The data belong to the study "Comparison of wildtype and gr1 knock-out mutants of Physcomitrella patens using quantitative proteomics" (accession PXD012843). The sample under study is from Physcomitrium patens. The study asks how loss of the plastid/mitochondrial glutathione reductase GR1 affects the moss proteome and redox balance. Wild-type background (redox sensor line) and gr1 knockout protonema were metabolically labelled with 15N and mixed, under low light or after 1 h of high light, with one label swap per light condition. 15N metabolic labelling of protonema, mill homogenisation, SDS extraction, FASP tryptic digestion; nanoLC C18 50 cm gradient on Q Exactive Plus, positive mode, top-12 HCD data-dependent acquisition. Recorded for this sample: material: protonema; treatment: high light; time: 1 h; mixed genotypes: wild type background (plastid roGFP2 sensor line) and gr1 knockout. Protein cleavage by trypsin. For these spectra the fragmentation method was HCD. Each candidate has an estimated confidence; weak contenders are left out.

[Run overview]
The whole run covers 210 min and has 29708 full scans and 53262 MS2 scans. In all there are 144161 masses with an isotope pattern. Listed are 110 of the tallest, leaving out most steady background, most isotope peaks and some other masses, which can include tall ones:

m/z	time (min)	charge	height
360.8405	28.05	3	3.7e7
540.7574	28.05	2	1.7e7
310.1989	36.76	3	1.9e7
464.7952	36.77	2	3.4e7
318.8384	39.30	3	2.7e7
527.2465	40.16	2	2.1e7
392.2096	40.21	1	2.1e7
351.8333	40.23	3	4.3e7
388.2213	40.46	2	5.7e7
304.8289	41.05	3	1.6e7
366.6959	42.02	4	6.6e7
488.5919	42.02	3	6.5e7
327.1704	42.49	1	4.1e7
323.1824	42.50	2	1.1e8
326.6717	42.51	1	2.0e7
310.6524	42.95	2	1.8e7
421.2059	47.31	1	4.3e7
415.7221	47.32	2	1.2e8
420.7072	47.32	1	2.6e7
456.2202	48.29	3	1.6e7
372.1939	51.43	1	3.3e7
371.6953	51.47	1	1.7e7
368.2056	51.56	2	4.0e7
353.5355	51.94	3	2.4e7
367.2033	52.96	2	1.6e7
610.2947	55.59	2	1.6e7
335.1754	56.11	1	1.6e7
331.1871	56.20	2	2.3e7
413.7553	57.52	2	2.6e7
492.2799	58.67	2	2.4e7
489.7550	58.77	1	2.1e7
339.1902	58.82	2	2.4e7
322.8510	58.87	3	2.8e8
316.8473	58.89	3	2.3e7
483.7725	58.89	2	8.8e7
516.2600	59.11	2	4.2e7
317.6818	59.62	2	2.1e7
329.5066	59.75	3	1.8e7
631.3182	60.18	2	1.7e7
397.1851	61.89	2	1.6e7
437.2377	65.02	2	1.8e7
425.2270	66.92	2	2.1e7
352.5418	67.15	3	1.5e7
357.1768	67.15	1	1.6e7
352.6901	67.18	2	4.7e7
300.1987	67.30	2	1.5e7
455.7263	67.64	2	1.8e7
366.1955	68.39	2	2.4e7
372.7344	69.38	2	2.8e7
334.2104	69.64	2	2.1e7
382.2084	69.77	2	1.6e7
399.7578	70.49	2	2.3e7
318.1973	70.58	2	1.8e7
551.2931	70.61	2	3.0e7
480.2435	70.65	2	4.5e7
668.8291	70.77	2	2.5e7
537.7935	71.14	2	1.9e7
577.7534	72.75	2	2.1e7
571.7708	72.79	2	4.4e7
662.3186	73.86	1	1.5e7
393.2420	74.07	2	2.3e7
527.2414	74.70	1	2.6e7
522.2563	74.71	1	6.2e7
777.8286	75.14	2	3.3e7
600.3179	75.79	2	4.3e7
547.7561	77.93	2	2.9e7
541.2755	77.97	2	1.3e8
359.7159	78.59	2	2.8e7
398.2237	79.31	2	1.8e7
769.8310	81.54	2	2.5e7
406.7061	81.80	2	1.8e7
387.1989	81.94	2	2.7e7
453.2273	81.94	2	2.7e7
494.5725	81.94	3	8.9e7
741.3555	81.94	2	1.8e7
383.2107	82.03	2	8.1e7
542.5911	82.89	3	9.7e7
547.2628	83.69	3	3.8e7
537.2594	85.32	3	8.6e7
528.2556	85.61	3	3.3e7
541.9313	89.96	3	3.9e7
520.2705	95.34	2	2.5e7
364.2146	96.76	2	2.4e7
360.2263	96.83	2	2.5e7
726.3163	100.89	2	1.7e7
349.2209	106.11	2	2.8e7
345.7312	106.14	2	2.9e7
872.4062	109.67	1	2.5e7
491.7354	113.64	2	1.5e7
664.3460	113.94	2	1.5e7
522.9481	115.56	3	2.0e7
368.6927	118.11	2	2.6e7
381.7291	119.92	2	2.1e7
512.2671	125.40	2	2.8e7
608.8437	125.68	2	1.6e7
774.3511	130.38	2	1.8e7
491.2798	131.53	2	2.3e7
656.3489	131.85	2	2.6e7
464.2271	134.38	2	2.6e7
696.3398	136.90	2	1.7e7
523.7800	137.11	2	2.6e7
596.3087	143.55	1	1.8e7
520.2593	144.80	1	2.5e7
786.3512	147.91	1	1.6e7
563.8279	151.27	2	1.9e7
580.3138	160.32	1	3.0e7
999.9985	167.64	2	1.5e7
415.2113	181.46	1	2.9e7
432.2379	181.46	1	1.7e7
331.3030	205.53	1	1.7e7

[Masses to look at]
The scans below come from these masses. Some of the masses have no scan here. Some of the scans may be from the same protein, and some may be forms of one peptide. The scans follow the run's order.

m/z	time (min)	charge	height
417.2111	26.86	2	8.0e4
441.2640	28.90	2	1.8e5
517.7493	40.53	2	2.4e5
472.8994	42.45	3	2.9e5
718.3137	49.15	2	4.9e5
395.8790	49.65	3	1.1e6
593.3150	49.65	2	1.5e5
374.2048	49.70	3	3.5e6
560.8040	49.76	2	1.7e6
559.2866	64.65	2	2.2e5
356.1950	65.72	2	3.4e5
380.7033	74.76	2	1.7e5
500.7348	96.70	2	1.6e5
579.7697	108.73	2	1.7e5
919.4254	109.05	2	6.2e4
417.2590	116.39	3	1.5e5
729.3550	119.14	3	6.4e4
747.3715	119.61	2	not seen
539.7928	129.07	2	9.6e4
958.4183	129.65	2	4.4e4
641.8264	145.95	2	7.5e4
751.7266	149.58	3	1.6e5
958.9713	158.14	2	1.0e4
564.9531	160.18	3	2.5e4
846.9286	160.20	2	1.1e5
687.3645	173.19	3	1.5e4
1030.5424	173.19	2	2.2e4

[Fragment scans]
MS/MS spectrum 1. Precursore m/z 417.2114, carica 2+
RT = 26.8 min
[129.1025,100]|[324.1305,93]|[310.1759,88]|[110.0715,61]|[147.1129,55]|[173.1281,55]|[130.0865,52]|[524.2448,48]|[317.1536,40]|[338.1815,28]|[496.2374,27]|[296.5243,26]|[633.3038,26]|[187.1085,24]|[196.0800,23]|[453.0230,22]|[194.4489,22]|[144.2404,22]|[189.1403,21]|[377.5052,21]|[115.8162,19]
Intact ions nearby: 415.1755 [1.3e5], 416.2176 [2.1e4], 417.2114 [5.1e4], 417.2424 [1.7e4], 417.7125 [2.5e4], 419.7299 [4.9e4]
Labelled peaks: 147.1129 (y1 +K), 310.1759 (y2 +Y), 496.2374 (y4 +AD), 633.3038 (y5 +H), 317.1536 (y5^2), 338.1815 (b3 +SLH), 524.2448 (b5 +AD), 129.1025 (y1-H2O), 130.0865 (y1-NH3), 173.1281 (a2), 324.1305 (internal-HAD), 110.0715 (imm. H)
ID: SLHADYK
ID confidence: 0.98

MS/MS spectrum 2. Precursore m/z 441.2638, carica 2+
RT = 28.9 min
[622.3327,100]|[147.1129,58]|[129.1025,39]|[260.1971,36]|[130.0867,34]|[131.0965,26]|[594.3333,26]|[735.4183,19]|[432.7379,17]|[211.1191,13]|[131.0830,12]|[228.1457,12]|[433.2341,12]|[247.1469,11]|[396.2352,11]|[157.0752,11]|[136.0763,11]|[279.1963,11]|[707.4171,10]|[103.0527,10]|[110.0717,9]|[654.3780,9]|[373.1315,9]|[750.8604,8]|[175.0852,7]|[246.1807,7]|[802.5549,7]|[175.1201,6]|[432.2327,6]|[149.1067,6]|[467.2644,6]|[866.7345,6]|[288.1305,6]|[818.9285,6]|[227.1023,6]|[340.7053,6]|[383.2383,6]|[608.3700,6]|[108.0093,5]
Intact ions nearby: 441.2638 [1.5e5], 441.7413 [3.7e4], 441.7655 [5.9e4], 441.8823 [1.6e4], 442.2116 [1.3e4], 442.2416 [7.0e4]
Labelled peaks: 147.1129 (y1 +K), 260.1971 (y2 +I), 654.3780 (y6), 228.1457 (b2 +AR), 396.2352 (b4 +PA), 247.1469 (b5^2 +P), 622.3327 (b6 +E), 735.4183 (b7 +I), 129.1025 (y1-H2O), 130.0867 (y1-NH3), 211.1191 (b2-NH3), 594.3333 (a6), 707.4171 (a7), 227.1023 (internal-PE)
ID: ARPAPEIK
ID confidence: 0.85
Other possibilities: something else [0.15]

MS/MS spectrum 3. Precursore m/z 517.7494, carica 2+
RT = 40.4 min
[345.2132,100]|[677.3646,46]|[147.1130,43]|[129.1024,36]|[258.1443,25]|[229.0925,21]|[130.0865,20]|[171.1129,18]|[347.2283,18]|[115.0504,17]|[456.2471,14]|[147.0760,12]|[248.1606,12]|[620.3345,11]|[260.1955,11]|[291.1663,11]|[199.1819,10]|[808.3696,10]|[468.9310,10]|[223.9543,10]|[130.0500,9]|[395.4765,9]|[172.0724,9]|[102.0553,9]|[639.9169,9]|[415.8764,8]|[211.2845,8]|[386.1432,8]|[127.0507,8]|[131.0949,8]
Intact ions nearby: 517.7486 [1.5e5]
Labelled peaks: 147.1130 (y1 +K), 248.1606 (y2 +T), 345.2132 (y3 +P), 620.3345 (y5 +FQ), 677.3646 (y6 +G), 115.0504 (b2 +GG), 229.0925 (b3 +N), 129.1024 (y1-H2O), 130.0865 (y1-NH3), 456.2471 (y4-NH3), 172.0724 (internal-GN), 102.0553 (imm. E)
ID: GGNEGFQPTK
ID confidence: 0.99

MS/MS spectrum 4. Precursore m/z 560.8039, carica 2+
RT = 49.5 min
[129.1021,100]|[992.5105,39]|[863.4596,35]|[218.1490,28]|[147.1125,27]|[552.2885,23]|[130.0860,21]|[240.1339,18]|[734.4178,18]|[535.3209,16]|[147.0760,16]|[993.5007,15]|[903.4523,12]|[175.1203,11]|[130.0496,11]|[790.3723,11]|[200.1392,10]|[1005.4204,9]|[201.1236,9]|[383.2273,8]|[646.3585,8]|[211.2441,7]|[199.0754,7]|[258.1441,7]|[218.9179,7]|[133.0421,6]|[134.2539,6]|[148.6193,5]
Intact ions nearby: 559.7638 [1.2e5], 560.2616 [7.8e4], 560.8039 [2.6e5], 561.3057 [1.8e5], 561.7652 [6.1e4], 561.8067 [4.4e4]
Labelled peaks: 147.1125 (y1 +K), 218.1490 (y2 +A), 535.3209 (y5 +GFL), 734.4178 (y7 +AQ), 863.4596 (y8 +E), 992.5105 (y9 +E), 258.1441 (b2 +KE), 790.3723 (b7), 903.4523 (b8 +L), 129.1021 (y1-H2O), 130.0860 (y1-NH3), 200.1392 (y2-H2O), 201.1236 (y2-NH3), 646.3585 (y6-NH3), 240.1339 (b2-H2O), 552.2885 (p-NH3^2)
ID: KEEAQGFLAK
ID confidence: 0.99

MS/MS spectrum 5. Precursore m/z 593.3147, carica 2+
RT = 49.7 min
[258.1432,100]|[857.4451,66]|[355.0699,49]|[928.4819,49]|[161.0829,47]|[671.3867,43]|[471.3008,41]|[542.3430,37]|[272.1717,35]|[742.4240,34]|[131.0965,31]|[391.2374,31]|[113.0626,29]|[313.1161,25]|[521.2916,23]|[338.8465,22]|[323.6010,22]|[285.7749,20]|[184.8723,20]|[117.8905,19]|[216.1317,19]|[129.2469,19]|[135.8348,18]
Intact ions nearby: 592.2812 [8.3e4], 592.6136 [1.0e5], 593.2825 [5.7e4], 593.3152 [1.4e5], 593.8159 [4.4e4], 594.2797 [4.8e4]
Labelled peaks: 272.1717 (y2 +PR), 471.3008 (y4 +AK), 542.3430 (y5 +A), 671.3867 (y6 +E), 742.4240 (y7 +A), 857.4451 (y8 +D), 928.4819 (y9 +A), 521.2916 (y10^2 +L), 258.1432 (b3 +SGL)
ID: SGLADAEAAKPR
ID confidence: 0.99

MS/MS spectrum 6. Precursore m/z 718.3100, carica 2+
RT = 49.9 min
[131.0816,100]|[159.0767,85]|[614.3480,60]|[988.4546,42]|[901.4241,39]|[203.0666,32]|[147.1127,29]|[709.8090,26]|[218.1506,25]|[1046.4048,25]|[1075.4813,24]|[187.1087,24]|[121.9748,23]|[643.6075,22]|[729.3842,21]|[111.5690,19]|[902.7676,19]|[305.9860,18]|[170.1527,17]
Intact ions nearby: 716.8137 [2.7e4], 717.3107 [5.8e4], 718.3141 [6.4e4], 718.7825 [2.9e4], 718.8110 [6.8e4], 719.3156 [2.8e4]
Labelled peaks: 147.1127 (y1 +K), 218.1506 (y2 +A), 614.3480 (y6), 729.3842 (y7 +D), 901.4241 (y9 +GD), 988.4546 (y10 +S), 1075.4813 (y11 +S), 159.0767 (b2 +SA), 131.0816 (a2), 709.8090 (p-NH3^2), 203.0666 (internal-SD)
ID: SASDSSGDDPAEVAK
ID confidence: 0.99

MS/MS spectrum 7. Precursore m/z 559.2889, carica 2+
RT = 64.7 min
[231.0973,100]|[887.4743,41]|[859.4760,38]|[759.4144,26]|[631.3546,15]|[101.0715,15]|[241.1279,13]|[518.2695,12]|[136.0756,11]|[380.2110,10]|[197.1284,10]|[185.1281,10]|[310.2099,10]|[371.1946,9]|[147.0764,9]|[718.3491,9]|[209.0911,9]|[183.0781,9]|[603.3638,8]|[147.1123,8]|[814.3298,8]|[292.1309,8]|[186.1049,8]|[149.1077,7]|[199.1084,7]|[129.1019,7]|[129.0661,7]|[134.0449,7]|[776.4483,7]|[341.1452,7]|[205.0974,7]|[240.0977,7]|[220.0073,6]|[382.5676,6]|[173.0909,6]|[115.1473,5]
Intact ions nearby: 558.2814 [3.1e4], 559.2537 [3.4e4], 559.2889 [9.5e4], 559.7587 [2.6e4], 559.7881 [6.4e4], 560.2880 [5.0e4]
Labelled peaks: 134.0449 (y1 +D), 231.0973 (y2 +P), 518.2695 (b4), 631.3546 (b5 +L), 759.4144 (b6 +Q), 380.2110 (b6^2), 887.4743 (b7 +Q), 341.1452 (y3-H2O), 241.1279 (b2-NH3), 603.3638 (a5), 859.4760 (a7), 101.0715 (imm. Q), 136.0756 (imm. Y)
ID: TRPYLQQPD
ID confidence: 0.99

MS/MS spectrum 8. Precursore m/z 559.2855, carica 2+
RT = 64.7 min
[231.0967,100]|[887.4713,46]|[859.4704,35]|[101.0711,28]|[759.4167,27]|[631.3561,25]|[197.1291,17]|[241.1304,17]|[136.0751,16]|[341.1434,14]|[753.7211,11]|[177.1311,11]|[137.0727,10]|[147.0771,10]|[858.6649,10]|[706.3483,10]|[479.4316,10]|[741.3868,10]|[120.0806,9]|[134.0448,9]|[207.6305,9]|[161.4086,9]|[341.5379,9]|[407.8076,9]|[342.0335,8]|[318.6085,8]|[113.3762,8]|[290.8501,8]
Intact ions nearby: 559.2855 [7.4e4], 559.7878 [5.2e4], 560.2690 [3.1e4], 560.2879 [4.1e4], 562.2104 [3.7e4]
Same precursor as scan 7 and at about the same time. Shared peaks include scan 7's b5, b6, b7, y1 and y2.
Labelled peaks: 134.0448 (y1 +D), 231.0967 (y2 +P), 631.3561 (b5), 759.4167 (b6 +Q), 887.4713 (b7 +Q), 341.1434 (y3-H2O), 241.1304 (b2-NH3), 101.0711 (imm. Q), 136.0751 (imm. Y)
ID: TRPYLQQPD
ID confidence: 0.99

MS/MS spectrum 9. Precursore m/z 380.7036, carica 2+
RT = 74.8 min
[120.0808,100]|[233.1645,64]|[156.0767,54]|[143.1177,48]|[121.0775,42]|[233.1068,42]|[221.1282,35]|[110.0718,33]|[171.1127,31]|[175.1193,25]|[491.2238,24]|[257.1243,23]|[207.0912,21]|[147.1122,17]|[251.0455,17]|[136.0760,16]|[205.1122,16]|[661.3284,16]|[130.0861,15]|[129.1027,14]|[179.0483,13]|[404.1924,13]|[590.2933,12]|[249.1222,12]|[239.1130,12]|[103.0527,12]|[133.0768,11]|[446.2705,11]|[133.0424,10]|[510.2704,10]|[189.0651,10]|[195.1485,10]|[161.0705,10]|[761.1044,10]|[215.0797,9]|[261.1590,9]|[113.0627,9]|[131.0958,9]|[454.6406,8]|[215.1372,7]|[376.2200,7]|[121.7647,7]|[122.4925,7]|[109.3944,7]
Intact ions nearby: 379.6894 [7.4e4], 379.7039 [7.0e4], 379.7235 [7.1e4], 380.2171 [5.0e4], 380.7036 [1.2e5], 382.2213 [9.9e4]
Labelled peaks: 156.0767 (y1 +H), 257.1243 (y2 +T), 404.1924 (y3 +F), 491.2238 (y4 +S), 590.2933 (y5 +V), 661.3284 (y6 +A), 171.1127 (b2 +VA), 239.1130 (y2-H2O), 143.1177 (a2), 221.1282 (internal-FT-CO), 249.1222 (internal-FT), 110.0718 (imm. H), 120.0808 (imm. F)
ID: VAVSFTH
ID confidence: 0.99

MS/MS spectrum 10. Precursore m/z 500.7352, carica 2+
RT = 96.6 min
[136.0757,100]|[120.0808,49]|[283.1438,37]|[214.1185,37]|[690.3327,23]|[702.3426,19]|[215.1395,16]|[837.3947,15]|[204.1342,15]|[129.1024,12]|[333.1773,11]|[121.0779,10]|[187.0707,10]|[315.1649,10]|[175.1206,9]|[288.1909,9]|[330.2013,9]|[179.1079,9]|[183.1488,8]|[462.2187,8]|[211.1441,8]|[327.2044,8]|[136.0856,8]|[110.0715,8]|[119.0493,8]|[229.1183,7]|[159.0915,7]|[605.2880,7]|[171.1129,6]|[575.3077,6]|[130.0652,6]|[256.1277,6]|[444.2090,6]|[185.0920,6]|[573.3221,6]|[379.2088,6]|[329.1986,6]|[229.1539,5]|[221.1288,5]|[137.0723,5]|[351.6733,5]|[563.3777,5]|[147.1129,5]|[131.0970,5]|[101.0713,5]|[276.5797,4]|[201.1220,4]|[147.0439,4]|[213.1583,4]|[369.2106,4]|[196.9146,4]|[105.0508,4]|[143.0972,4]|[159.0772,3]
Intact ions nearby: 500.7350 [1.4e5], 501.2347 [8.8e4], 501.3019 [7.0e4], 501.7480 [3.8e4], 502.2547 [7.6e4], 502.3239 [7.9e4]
Labelled peaks: 147.1129 (y1 +K), 204.1342 (y2 +G), 333.1773 (y3 +E), 462.2187 (y4 +E), 575.3077 (y5 +I), 690.3327 (y6 +D), 837.3947 (y7 +F), 129.1024 (y1-H2O), 315.1649 (y3-H2O), 444.2090 (y4-H2O), 283.1438 (a2), 159.0772 (internal-EG-CO), 187.0707 (internal-EG), 201.1220 (internal-DI-CO), 229.1183 (internal-DI), 120.0808 (imm. F), 136.0757 (imm. Y)
ID: YFDIEEGK
ID confidence: 0.99

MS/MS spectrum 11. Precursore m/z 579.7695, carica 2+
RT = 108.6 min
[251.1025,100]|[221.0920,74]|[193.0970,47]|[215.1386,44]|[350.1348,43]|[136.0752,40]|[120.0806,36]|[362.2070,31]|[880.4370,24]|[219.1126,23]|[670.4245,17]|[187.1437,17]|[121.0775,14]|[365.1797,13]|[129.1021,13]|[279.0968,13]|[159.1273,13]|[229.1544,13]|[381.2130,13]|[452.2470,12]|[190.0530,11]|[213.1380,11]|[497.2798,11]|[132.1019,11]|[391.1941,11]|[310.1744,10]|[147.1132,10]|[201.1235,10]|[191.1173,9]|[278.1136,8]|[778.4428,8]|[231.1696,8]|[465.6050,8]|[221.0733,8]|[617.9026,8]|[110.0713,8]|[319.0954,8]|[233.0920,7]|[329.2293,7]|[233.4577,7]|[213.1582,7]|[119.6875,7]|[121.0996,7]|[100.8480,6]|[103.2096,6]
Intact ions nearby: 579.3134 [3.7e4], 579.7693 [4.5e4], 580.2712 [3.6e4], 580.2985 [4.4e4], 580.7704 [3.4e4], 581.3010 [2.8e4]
Labelled peaks: 147.1132 (y1 +K), 310.1744 (y2 +Y), 381.2130 (y3 +A), 452.2470 (y4 +A), 880.4370 (y8), 279.0968 (b2 +DY), 129.1021 (y1-H2O), 251.1025 (a2), 136.0752 (imm. Y)
ID: DYDEAIAAYK
ID confidence: 0.85
Other possibilities: something else [0.15]

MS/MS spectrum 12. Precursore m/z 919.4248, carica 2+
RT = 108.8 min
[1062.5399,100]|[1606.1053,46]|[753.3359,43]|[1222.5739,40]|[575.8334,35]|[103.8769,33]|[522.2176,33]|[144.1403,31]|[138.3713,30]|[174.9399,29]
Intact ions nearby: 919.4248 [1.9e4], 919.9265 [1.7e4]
Labelled peaks: 753.3359 (y7), 1062.5399 (y10 +PIV), 1222.5739 (y11 +C(cam))
ID: GSGTANQC(cam)PIVAEGSDKF
ID confidence: 0.60
Other possibilities: something else [0.40]

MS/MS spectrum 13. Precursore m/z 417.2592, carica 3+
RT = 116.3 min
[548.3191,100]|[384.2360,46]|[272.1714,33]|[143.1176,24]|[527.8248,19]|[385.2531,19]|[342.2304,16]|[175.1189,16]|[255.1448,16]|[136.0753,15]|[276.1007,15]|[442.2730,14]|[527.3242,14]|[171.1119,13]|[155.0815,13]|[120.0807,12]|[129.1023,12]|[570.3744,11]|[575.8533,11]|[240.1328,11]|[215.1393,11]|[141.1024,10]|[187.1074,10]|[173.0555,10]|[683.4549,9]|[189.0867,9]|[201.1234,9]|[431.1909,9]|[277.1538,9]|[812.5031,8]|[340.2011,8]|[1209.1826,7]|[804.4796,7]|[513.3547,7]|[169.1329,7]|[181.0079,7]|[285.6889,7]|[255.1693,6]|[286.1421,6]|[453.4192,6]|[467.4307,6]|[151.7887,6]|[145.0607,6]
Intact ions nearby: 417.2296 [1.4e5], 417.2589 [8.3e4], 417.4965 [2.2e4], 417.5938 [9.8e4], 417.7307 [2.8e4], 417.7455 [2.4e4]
Labelled peaks: 175.1189 (y1 +R), 272.1714 (y2 +P), 513.3547 (y4 +LK), 570.3744 (y5 +G), 285.6889 (y5^2), 683.4549 (y6 +L), 342.2304 (y6^2), 812.5031 (y7 +E), 442.2730 (y8^2 +A), 527.3242 (y10^2 +GI), 575.8533 (y11^2 +P), 384.2360 (y11^3), 255.1448 (y2-NH3), 169.1329 (a2)
ID: VPGIAELGLKPR
ID confidence: 0.98

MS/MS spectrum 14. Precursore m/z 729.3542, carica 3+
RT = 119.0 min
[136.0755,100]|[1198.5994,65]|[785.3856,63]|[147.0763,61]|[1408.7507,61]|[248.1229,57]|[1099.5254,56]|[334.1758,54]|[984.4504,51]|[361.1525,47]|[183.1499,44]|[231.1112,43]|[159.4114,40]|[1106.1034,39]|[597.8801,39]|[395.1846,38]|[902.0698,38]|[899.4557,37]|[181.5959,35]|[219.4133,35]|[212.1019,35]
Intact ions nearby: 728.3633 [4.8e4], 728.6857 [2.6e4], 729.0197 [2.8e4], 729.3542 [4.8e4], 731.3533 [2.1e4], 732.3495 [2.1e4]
Labelled peaks: 899.4557 (y8), 1099.5254 (y10 +AE), 1198.5994 (y11 +V), 1408.7507 (y13 +PI)
ID: GSGTANQC(cam)PIVAEGSDKFAFK as its M+2 isotope
ID confidence: 0.60
Other possibilities: something else [0.40]

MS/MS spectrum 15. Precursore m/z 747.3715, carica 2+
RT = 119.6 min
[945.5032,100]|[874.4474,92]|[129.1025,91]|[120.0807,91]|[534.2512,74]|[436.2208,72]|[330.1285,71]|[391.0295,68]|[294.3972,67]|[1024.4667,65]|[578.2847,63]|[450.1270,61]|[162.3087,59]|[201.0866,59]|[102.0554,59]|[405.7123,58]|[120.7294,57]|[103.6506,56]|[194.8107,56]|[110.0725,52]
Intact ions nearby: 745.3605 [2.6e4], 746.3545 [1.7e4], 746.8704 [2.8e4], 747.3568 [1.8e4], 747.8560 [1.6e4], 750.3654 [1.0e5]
Labelled peaks: 534.2512 (y5), 945.5032 (y10), 201.0866 (b2 +EA), 330.1285 (b3 +E), 129.1025 (y1-H2O), 102.0554 (a1), 120.0807 (imm. F)
ID: EAEAFAAAVVSDNAK as its M+1 isotope
ID confidence: 0.90

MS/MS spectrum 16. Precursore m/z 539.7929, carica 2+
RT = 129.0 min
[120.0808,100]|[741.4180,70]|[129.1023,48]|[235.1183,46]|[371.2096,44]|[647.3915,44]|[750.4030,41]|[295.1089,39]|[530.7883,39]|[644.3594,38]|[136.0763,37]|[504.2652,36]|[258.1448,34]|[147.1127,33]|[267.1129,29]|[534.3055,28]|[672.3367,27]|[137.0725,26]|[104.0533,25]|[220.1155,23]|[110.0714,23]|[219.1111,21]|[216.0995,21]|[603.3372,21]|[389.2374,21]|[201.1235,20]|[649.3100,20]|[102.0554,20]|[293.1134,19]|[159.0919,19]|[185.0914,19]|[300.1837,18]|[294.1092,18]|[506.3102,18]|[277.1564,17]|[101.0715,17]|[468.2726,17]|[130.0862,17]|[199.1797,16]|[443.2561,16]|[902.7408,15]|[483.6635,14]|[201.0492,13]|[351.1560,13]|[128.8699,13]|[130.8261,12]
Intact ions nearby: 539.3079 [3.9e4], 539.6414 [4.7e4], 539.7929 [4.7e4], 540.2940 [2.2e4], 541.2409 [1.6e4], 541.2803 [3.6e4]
Labelled peaks: 147.1127 (y1 +K), 389.2374 (y3 +LE), 504.2652 (y4 +D), 603.3372 (y5 +V), 750.4030 (y6 +F), 216.0995 (b2 +QS), 129.1023 (y1-H2O), 130.0862 (y1-NH3), 258.1448 (y2-H2O), 672.3367 (b6-H2O), 101.0715 (a1), 530.7883 (p-H2O^2), 102.0554 (imm. E), 120.0808 (imm. F)
ID: QSIFVDLEK
ID confidence: 0.99

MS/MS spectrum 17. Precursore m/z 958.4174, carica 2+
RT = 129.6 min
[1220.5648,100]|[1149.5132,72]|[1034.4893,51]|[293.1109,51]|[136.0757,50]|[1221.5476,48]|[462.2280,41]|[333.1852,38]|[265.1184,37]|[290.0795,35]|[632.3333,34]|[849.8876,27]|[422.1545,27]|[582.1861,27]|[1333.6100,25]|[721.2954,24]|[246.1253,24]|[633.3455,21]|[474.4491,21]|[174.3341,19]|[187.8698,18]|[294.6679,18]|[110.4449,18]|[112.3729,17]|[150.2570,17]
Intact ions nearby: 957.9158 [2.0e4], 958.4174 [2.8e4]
Labelled peaks: 333.1852 (y3 +TGR), 462.2280 (y4 +E), 632.3333 (y6 +AV), 1034.4893 (y9 +C(cam)EL), 1149.5132 (y10 +D), 1220.5648 (y11 +A), 293.1109 (b2 +YE), 422.1545 (b3 +E), 582.1861 (b4 +C(cam)), 265.1184 (a2), 290.0795 (internal-EC(cam)), 136.0757 (imm. Y)
ID: YEEC(cam)IADC(cam)ELAVETGR as its M+1 isotope
ID confidence: 0.99

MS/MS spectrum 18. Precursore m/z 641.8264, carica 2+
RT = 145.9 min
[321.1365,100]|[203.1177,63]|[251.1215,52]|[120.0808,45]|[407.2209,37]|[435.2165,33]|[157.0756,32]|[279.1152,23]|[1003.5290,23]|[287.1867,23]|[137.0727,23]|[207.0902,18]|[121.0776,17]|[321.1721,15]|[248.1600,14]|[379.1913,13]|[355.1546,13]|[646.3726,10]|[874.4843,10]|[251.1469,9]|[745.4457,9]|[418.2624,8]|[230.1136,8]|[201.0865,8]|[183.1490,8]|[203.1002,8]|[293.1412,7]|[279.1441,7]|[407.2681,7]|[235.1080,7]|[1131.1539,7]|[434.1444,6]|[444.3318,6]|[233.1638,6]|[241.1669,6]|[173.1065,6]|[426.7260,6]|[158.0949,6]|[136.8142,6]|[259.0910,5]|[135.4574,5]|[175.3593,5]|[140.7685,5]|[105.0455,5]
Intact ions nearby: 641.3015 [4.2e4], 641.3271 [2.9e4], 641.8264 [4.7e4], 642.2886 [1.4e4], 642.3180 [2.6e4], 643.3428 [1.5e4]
Labelled peaks: 248.1600 (y2 +TK), 418.2624 (y4 +AV), 646.3726 (y6 +VE), 745.4457 (y7 +V), 874.4843 (y8 +E), 1003.5290 (y9 +E), 279.1152 (b2 +FM), 251.1215 (a2), 120.0808 (imm. F)
ID: FMEEVVEAVTK as its M+1 isotope
ID confidence: 0.99

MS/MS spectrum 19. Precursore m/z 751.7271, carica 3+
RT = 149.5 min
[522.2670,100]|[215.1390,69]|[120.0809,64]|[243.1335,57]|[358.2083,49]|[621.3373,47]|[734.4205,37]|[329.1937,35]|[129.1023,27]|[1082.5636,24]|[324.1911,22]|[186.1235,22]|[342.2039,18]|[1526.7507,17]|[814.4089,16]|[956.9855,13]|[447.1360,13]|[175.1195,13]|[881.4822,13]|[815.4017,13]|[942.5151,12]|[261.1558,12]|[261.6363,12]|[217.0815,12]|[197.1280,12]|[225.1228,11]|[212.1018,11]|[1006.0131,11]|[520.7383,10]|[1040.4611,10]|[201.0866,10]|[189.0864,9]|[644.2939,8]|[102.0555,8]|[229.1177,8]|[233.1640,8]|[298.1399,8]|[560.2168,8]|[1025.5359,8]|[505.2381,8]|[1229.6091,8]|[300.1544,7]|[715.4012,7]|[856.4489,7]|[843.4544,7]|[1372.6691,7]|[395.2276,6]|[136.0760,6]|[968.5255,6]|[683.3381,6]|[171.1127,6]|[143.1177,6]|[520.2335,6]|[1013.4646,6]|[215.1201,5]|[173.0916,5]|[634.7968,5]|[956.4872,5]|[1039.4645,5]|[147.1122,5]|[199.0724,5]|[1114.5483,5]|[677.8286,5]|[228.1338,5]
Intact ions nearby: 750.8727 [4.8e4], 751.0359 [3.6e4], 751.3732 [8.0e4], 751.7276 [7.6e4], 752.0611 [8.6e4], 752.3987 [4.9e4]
Labelled peaks: 175.1195 (y1 +R), 522.2670 (y4 +PSY), 261.6363 (y4^2), 621.3373 (y5 +V), 734.4205 (y6 +L), 881.4822 (y7 +F), 968.5255 (y8 +S), 1025.5359 (y9 +G), 1082.5636 (y10 +G), 1229.6091 (y11 +F), 1526.7507 (y14 +PEA), 856.4489 (y16^2 +GK), 956.4872 (y18^2 +AE), 1006.0131 (y19^2 +V), 243.1335 (b2 +EL), 342.2039 (b3 +V), 1372.6691 (b14), 505.2381 (y4-NH3), 225.1228 (b2-H2O), 324.1911 (b3-H2O), 395.2276 (b4-H2O), 677.8286 (b14-H2O^2), 102.0555 (a1), 215.1390 (a2), 143.1177 (internal-VA-CO), 171.1127 (internal-VA), 173.0916 (internal-AE-CO), 186.1235 (internal-GK), 197.1280 (internal-VP), 201.0866 (internal-AE), 298.1399 (internal-PEA), 300.1544 (internal-VAE), 120.0809 (imm. F), 136.0760 (imm. Y)
ID: ELVAEGKPEAFGGSFLVPSYR
ID confidence: 0.99

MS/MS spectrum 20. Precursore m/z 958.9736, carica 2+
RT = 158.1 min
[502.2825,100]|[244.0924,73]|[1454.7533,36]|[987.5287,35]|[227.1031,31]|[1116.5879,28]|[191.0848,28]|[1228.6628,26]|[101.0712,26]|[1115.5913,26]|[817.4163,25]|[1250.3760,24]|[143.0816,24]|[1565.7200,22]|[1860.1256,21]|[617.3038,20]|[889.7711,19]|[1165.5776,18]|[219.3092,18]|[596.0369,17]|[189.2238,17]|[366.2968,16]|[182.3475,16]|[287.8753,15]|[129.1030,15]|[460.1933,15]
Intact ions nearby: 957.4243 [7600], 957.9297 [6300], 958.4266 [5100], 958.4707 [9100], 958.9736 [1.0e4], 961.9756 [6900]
Labelled peaks: 502.2825 (y4), 617.3038 (y5 +D), 817.4163 (y7 +LS), 987.5287 (y9 +GI), 1115.5913 (y10 +Q), 1228.6628 (y11 +I), 1454.7533 (y13 +PE), 191.0848 (a2), 227.1031 (internal-PE), 244.0924 (internal-QD), 101.0712 (imm. Q), 1116.5879 (y10 iso1)
ID: SMQDPEIQGILSDPVMR as its M+1 isotope
ID confidence: 0.90

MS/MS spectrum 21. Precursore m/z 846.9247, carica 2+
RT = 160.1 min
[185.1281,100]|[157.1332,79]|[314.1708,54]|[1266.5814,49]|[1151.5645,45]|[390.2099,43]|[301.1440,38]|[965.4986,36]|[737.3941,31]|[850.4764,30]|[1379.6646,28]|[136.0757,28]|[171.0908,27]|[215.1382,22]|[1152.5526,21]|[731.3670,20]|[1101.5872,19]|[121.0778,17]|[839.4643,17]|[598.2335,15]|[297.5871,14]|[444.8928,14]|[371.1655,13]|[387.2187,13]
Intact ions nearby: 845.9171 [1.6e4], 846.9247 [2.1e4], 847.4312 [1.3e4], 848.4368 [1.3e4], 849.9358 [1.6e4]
Labelled peaks: 390.2099 (y3 +TNR), 737.3941 (y6 +SFI), 850.4764 (y7 +I), 965.4986 (y8 +D), 1151.5645 (y10 +GE), 1266.5814 (y11 +D), 1379.6646 (y12 +L), 185.1281 (b2 +AI), 314.1708 (b3 +E), 157.1332 (a2), 215.1382 (internal-IT)
ID: AIELDGEDISFITNR
ID confidence: 0.99

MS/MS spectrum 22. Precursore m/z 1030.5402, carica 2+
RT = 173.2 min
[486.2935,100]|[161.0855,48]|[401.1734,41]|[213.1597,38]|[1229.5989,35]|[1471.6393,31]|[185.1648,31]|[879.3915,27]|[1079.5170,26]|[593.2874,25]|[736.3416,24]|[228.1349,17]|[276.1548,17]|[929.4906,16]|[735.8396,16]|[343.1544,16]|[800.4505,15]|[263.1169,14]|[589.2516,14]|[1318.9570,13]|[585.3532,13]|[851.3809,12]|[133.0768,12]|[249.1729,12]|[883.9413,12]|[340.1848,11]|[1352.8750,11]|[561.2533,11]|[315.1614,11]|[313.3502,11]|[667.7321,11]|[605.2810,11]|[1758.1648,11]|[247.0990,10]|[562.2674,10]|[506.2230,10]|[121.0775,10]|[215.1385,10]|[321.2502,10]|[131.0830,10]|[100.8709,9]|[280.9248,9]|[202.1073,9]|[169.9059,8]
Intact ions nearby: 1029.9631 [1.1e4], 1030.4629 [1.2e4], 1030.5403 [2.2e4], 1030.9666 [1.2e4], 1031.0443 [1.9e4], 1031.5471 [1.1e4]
Labelled peaks: 276.1548 (y2 +EK), 486.2935 (y4 +PL), 585.3532 (y5 +V), 800.4505 (y7 +SQ), 929.4906 (y8 +E), 1229.5989 (y10 +NW), 213.1597 (b2 +VL), 185.1648 (a2), 340.1848 (internal-PLE)
ID: VLLSGDFVNWESQVPLEK
ID confidence: 0.90

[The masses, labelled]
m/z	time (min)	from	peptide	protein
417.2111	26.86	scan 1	SLHADYK	STI1 domain-containing protein (A0A2K1JVG5)
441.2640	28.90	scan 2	ARPAPEIK	Uncharacterized protein (A0A2K1KBG9)
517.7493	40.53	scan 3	GGNEGFQPTK	33 kDa subunit of oxygen evolving system of photosystem II (A9RS28)
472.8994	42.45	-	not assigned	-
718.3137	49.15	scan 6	SASDSSGDDPAEVAK	Sugar phosphate transporter domain-containing protein (A0A7I4F1A0)
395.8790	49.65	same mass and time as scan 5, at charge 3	SGLADAEAAKPR	STI1 domain-containing protein (A0A2K1JVG5)
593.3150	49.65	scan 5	SGLADAEAAKPR	STI1 domain-containing protein (A0A2K1JVG5)
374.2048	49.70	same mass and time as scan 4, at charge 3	KEEAQGFLAK	Sugar phosphate transporter domain-containing protein (A0A7I4F1A0)
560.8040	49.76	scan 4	KEEAQGFLAK	Sugar phosphate transporter domain-containing protein (A0A7I4F1A0)
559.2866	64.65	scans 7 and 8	TRPYLQQPD	STI1 domain-containing protein (A0A2K1JVG5)
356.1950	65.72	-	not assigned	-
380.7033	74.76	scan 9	VAVSFTH	Sugar phosphate transporter domain-containing protein (A0A7I4F1A0)
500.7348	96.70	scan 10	YFDIEEGK	peptidylprolyl isomerase (A0A2K1IDE4)
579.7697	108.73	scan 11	DYDEAIAAYK	STI1 domain-containing protein (A0A2K1JVG5)
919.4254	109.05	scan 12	GSGTANQC(cam)PIVAEGSDKF (uncertain)	33 kDa subunit of oxygen evolving system of photosystem II (A9RS28), if the peptide is right
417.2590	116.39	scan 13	VPGIAELGLKPR	Uncharacterized protein (A0A2K1KBG9)
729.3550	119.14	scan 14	GSGTANQC(cam)PIVAEGSDKFAFK as its M+2 isotope (uncertain)	33 kDa subunit of oxygen evolving system of photosystem II (A9RS28), if the peptide is right
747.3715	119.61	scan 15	EAEAFAAAVVSDNAK as its M+1 isotope	Uncharacterized protein (A0A2K1KBG9)
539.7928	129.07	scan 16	QSIFVDLEK	Uncharacterized protein (A0A2K1KBG9)
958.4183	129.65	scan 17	YEEC(cam)IADC(cam)ELAVETGR as its M+1 isotope	STI1 domain-containing protein (A0A2K1JVG5)
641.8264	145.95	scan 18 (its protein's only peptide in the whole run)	FMEEVVEAVTK as its M+1 isotope	NADH:flavin oxidoreductase/NADH oxidase N-terminal domain-containing protein (A0A2K1IU59) (rests on one peptide)
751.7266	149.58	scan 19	ELVAEGKPEAFGGSFLVPSYR	33 kDa subunit of oxygen evolving system of photosystem II (A9RS28)
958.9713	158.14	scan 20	SMQDPEIQGILSDPVMR as its M+1 isotope	STI1 domain-containing protein (A0A2K1JVG5)
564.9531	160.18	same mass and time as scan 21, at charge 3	AIELDGEDISFITNR	a variant or close relative of STI1 domain-containing protein (A0A2K1JVG5)
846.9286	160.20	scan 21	AIELDGEDISFITNR	a variant or close relative of STI1 domain-containing protein (A0A2K1JVG5)
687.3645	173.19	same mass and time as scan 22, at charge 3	VLLSGDFVNWESQVPLEK	AMP-activated protein kinase glycogen-binding domain-containing protein (A0A2K1L204)
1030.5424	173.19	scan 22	VLLSGDFVNWESQVPLEK	AMP-activated protein kinase glycogen-binding domain-containing protein (A0A2K1L204)

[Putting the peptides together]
- Scans 1, 5, 7, 8, 11, 17, 20 and 21: 7 peptides of STI1 domain-containing protein (LOC112288661, A0A2K1JVG5) or of its close relatives.
- Scans 2, 13, 15 and 16: 4 peptides of Uncharacterized protein (LOC112284966, A0A2K1KBG9). These scans cover residues 265-279, 294-305, 402-410 and 589-596 of its 720 residues.
- Scans 3 and 19: 2 peptides of 33 kDa subunit of oxygen evolving system of photosystem II (LOC112280608, A9RS28). These scans cover residues 148-157 and 211-231 of its 326 residues. Scans 12 and 14 may belong here too.
- Scans 4, 6 and 9: 3 peptides of Sugar phosphate transporter domain-containing protein (LOC112289645, A0A7I4F1A0). These scans cover residues 215-229, 232-241 and 333-339 of its 549 residues.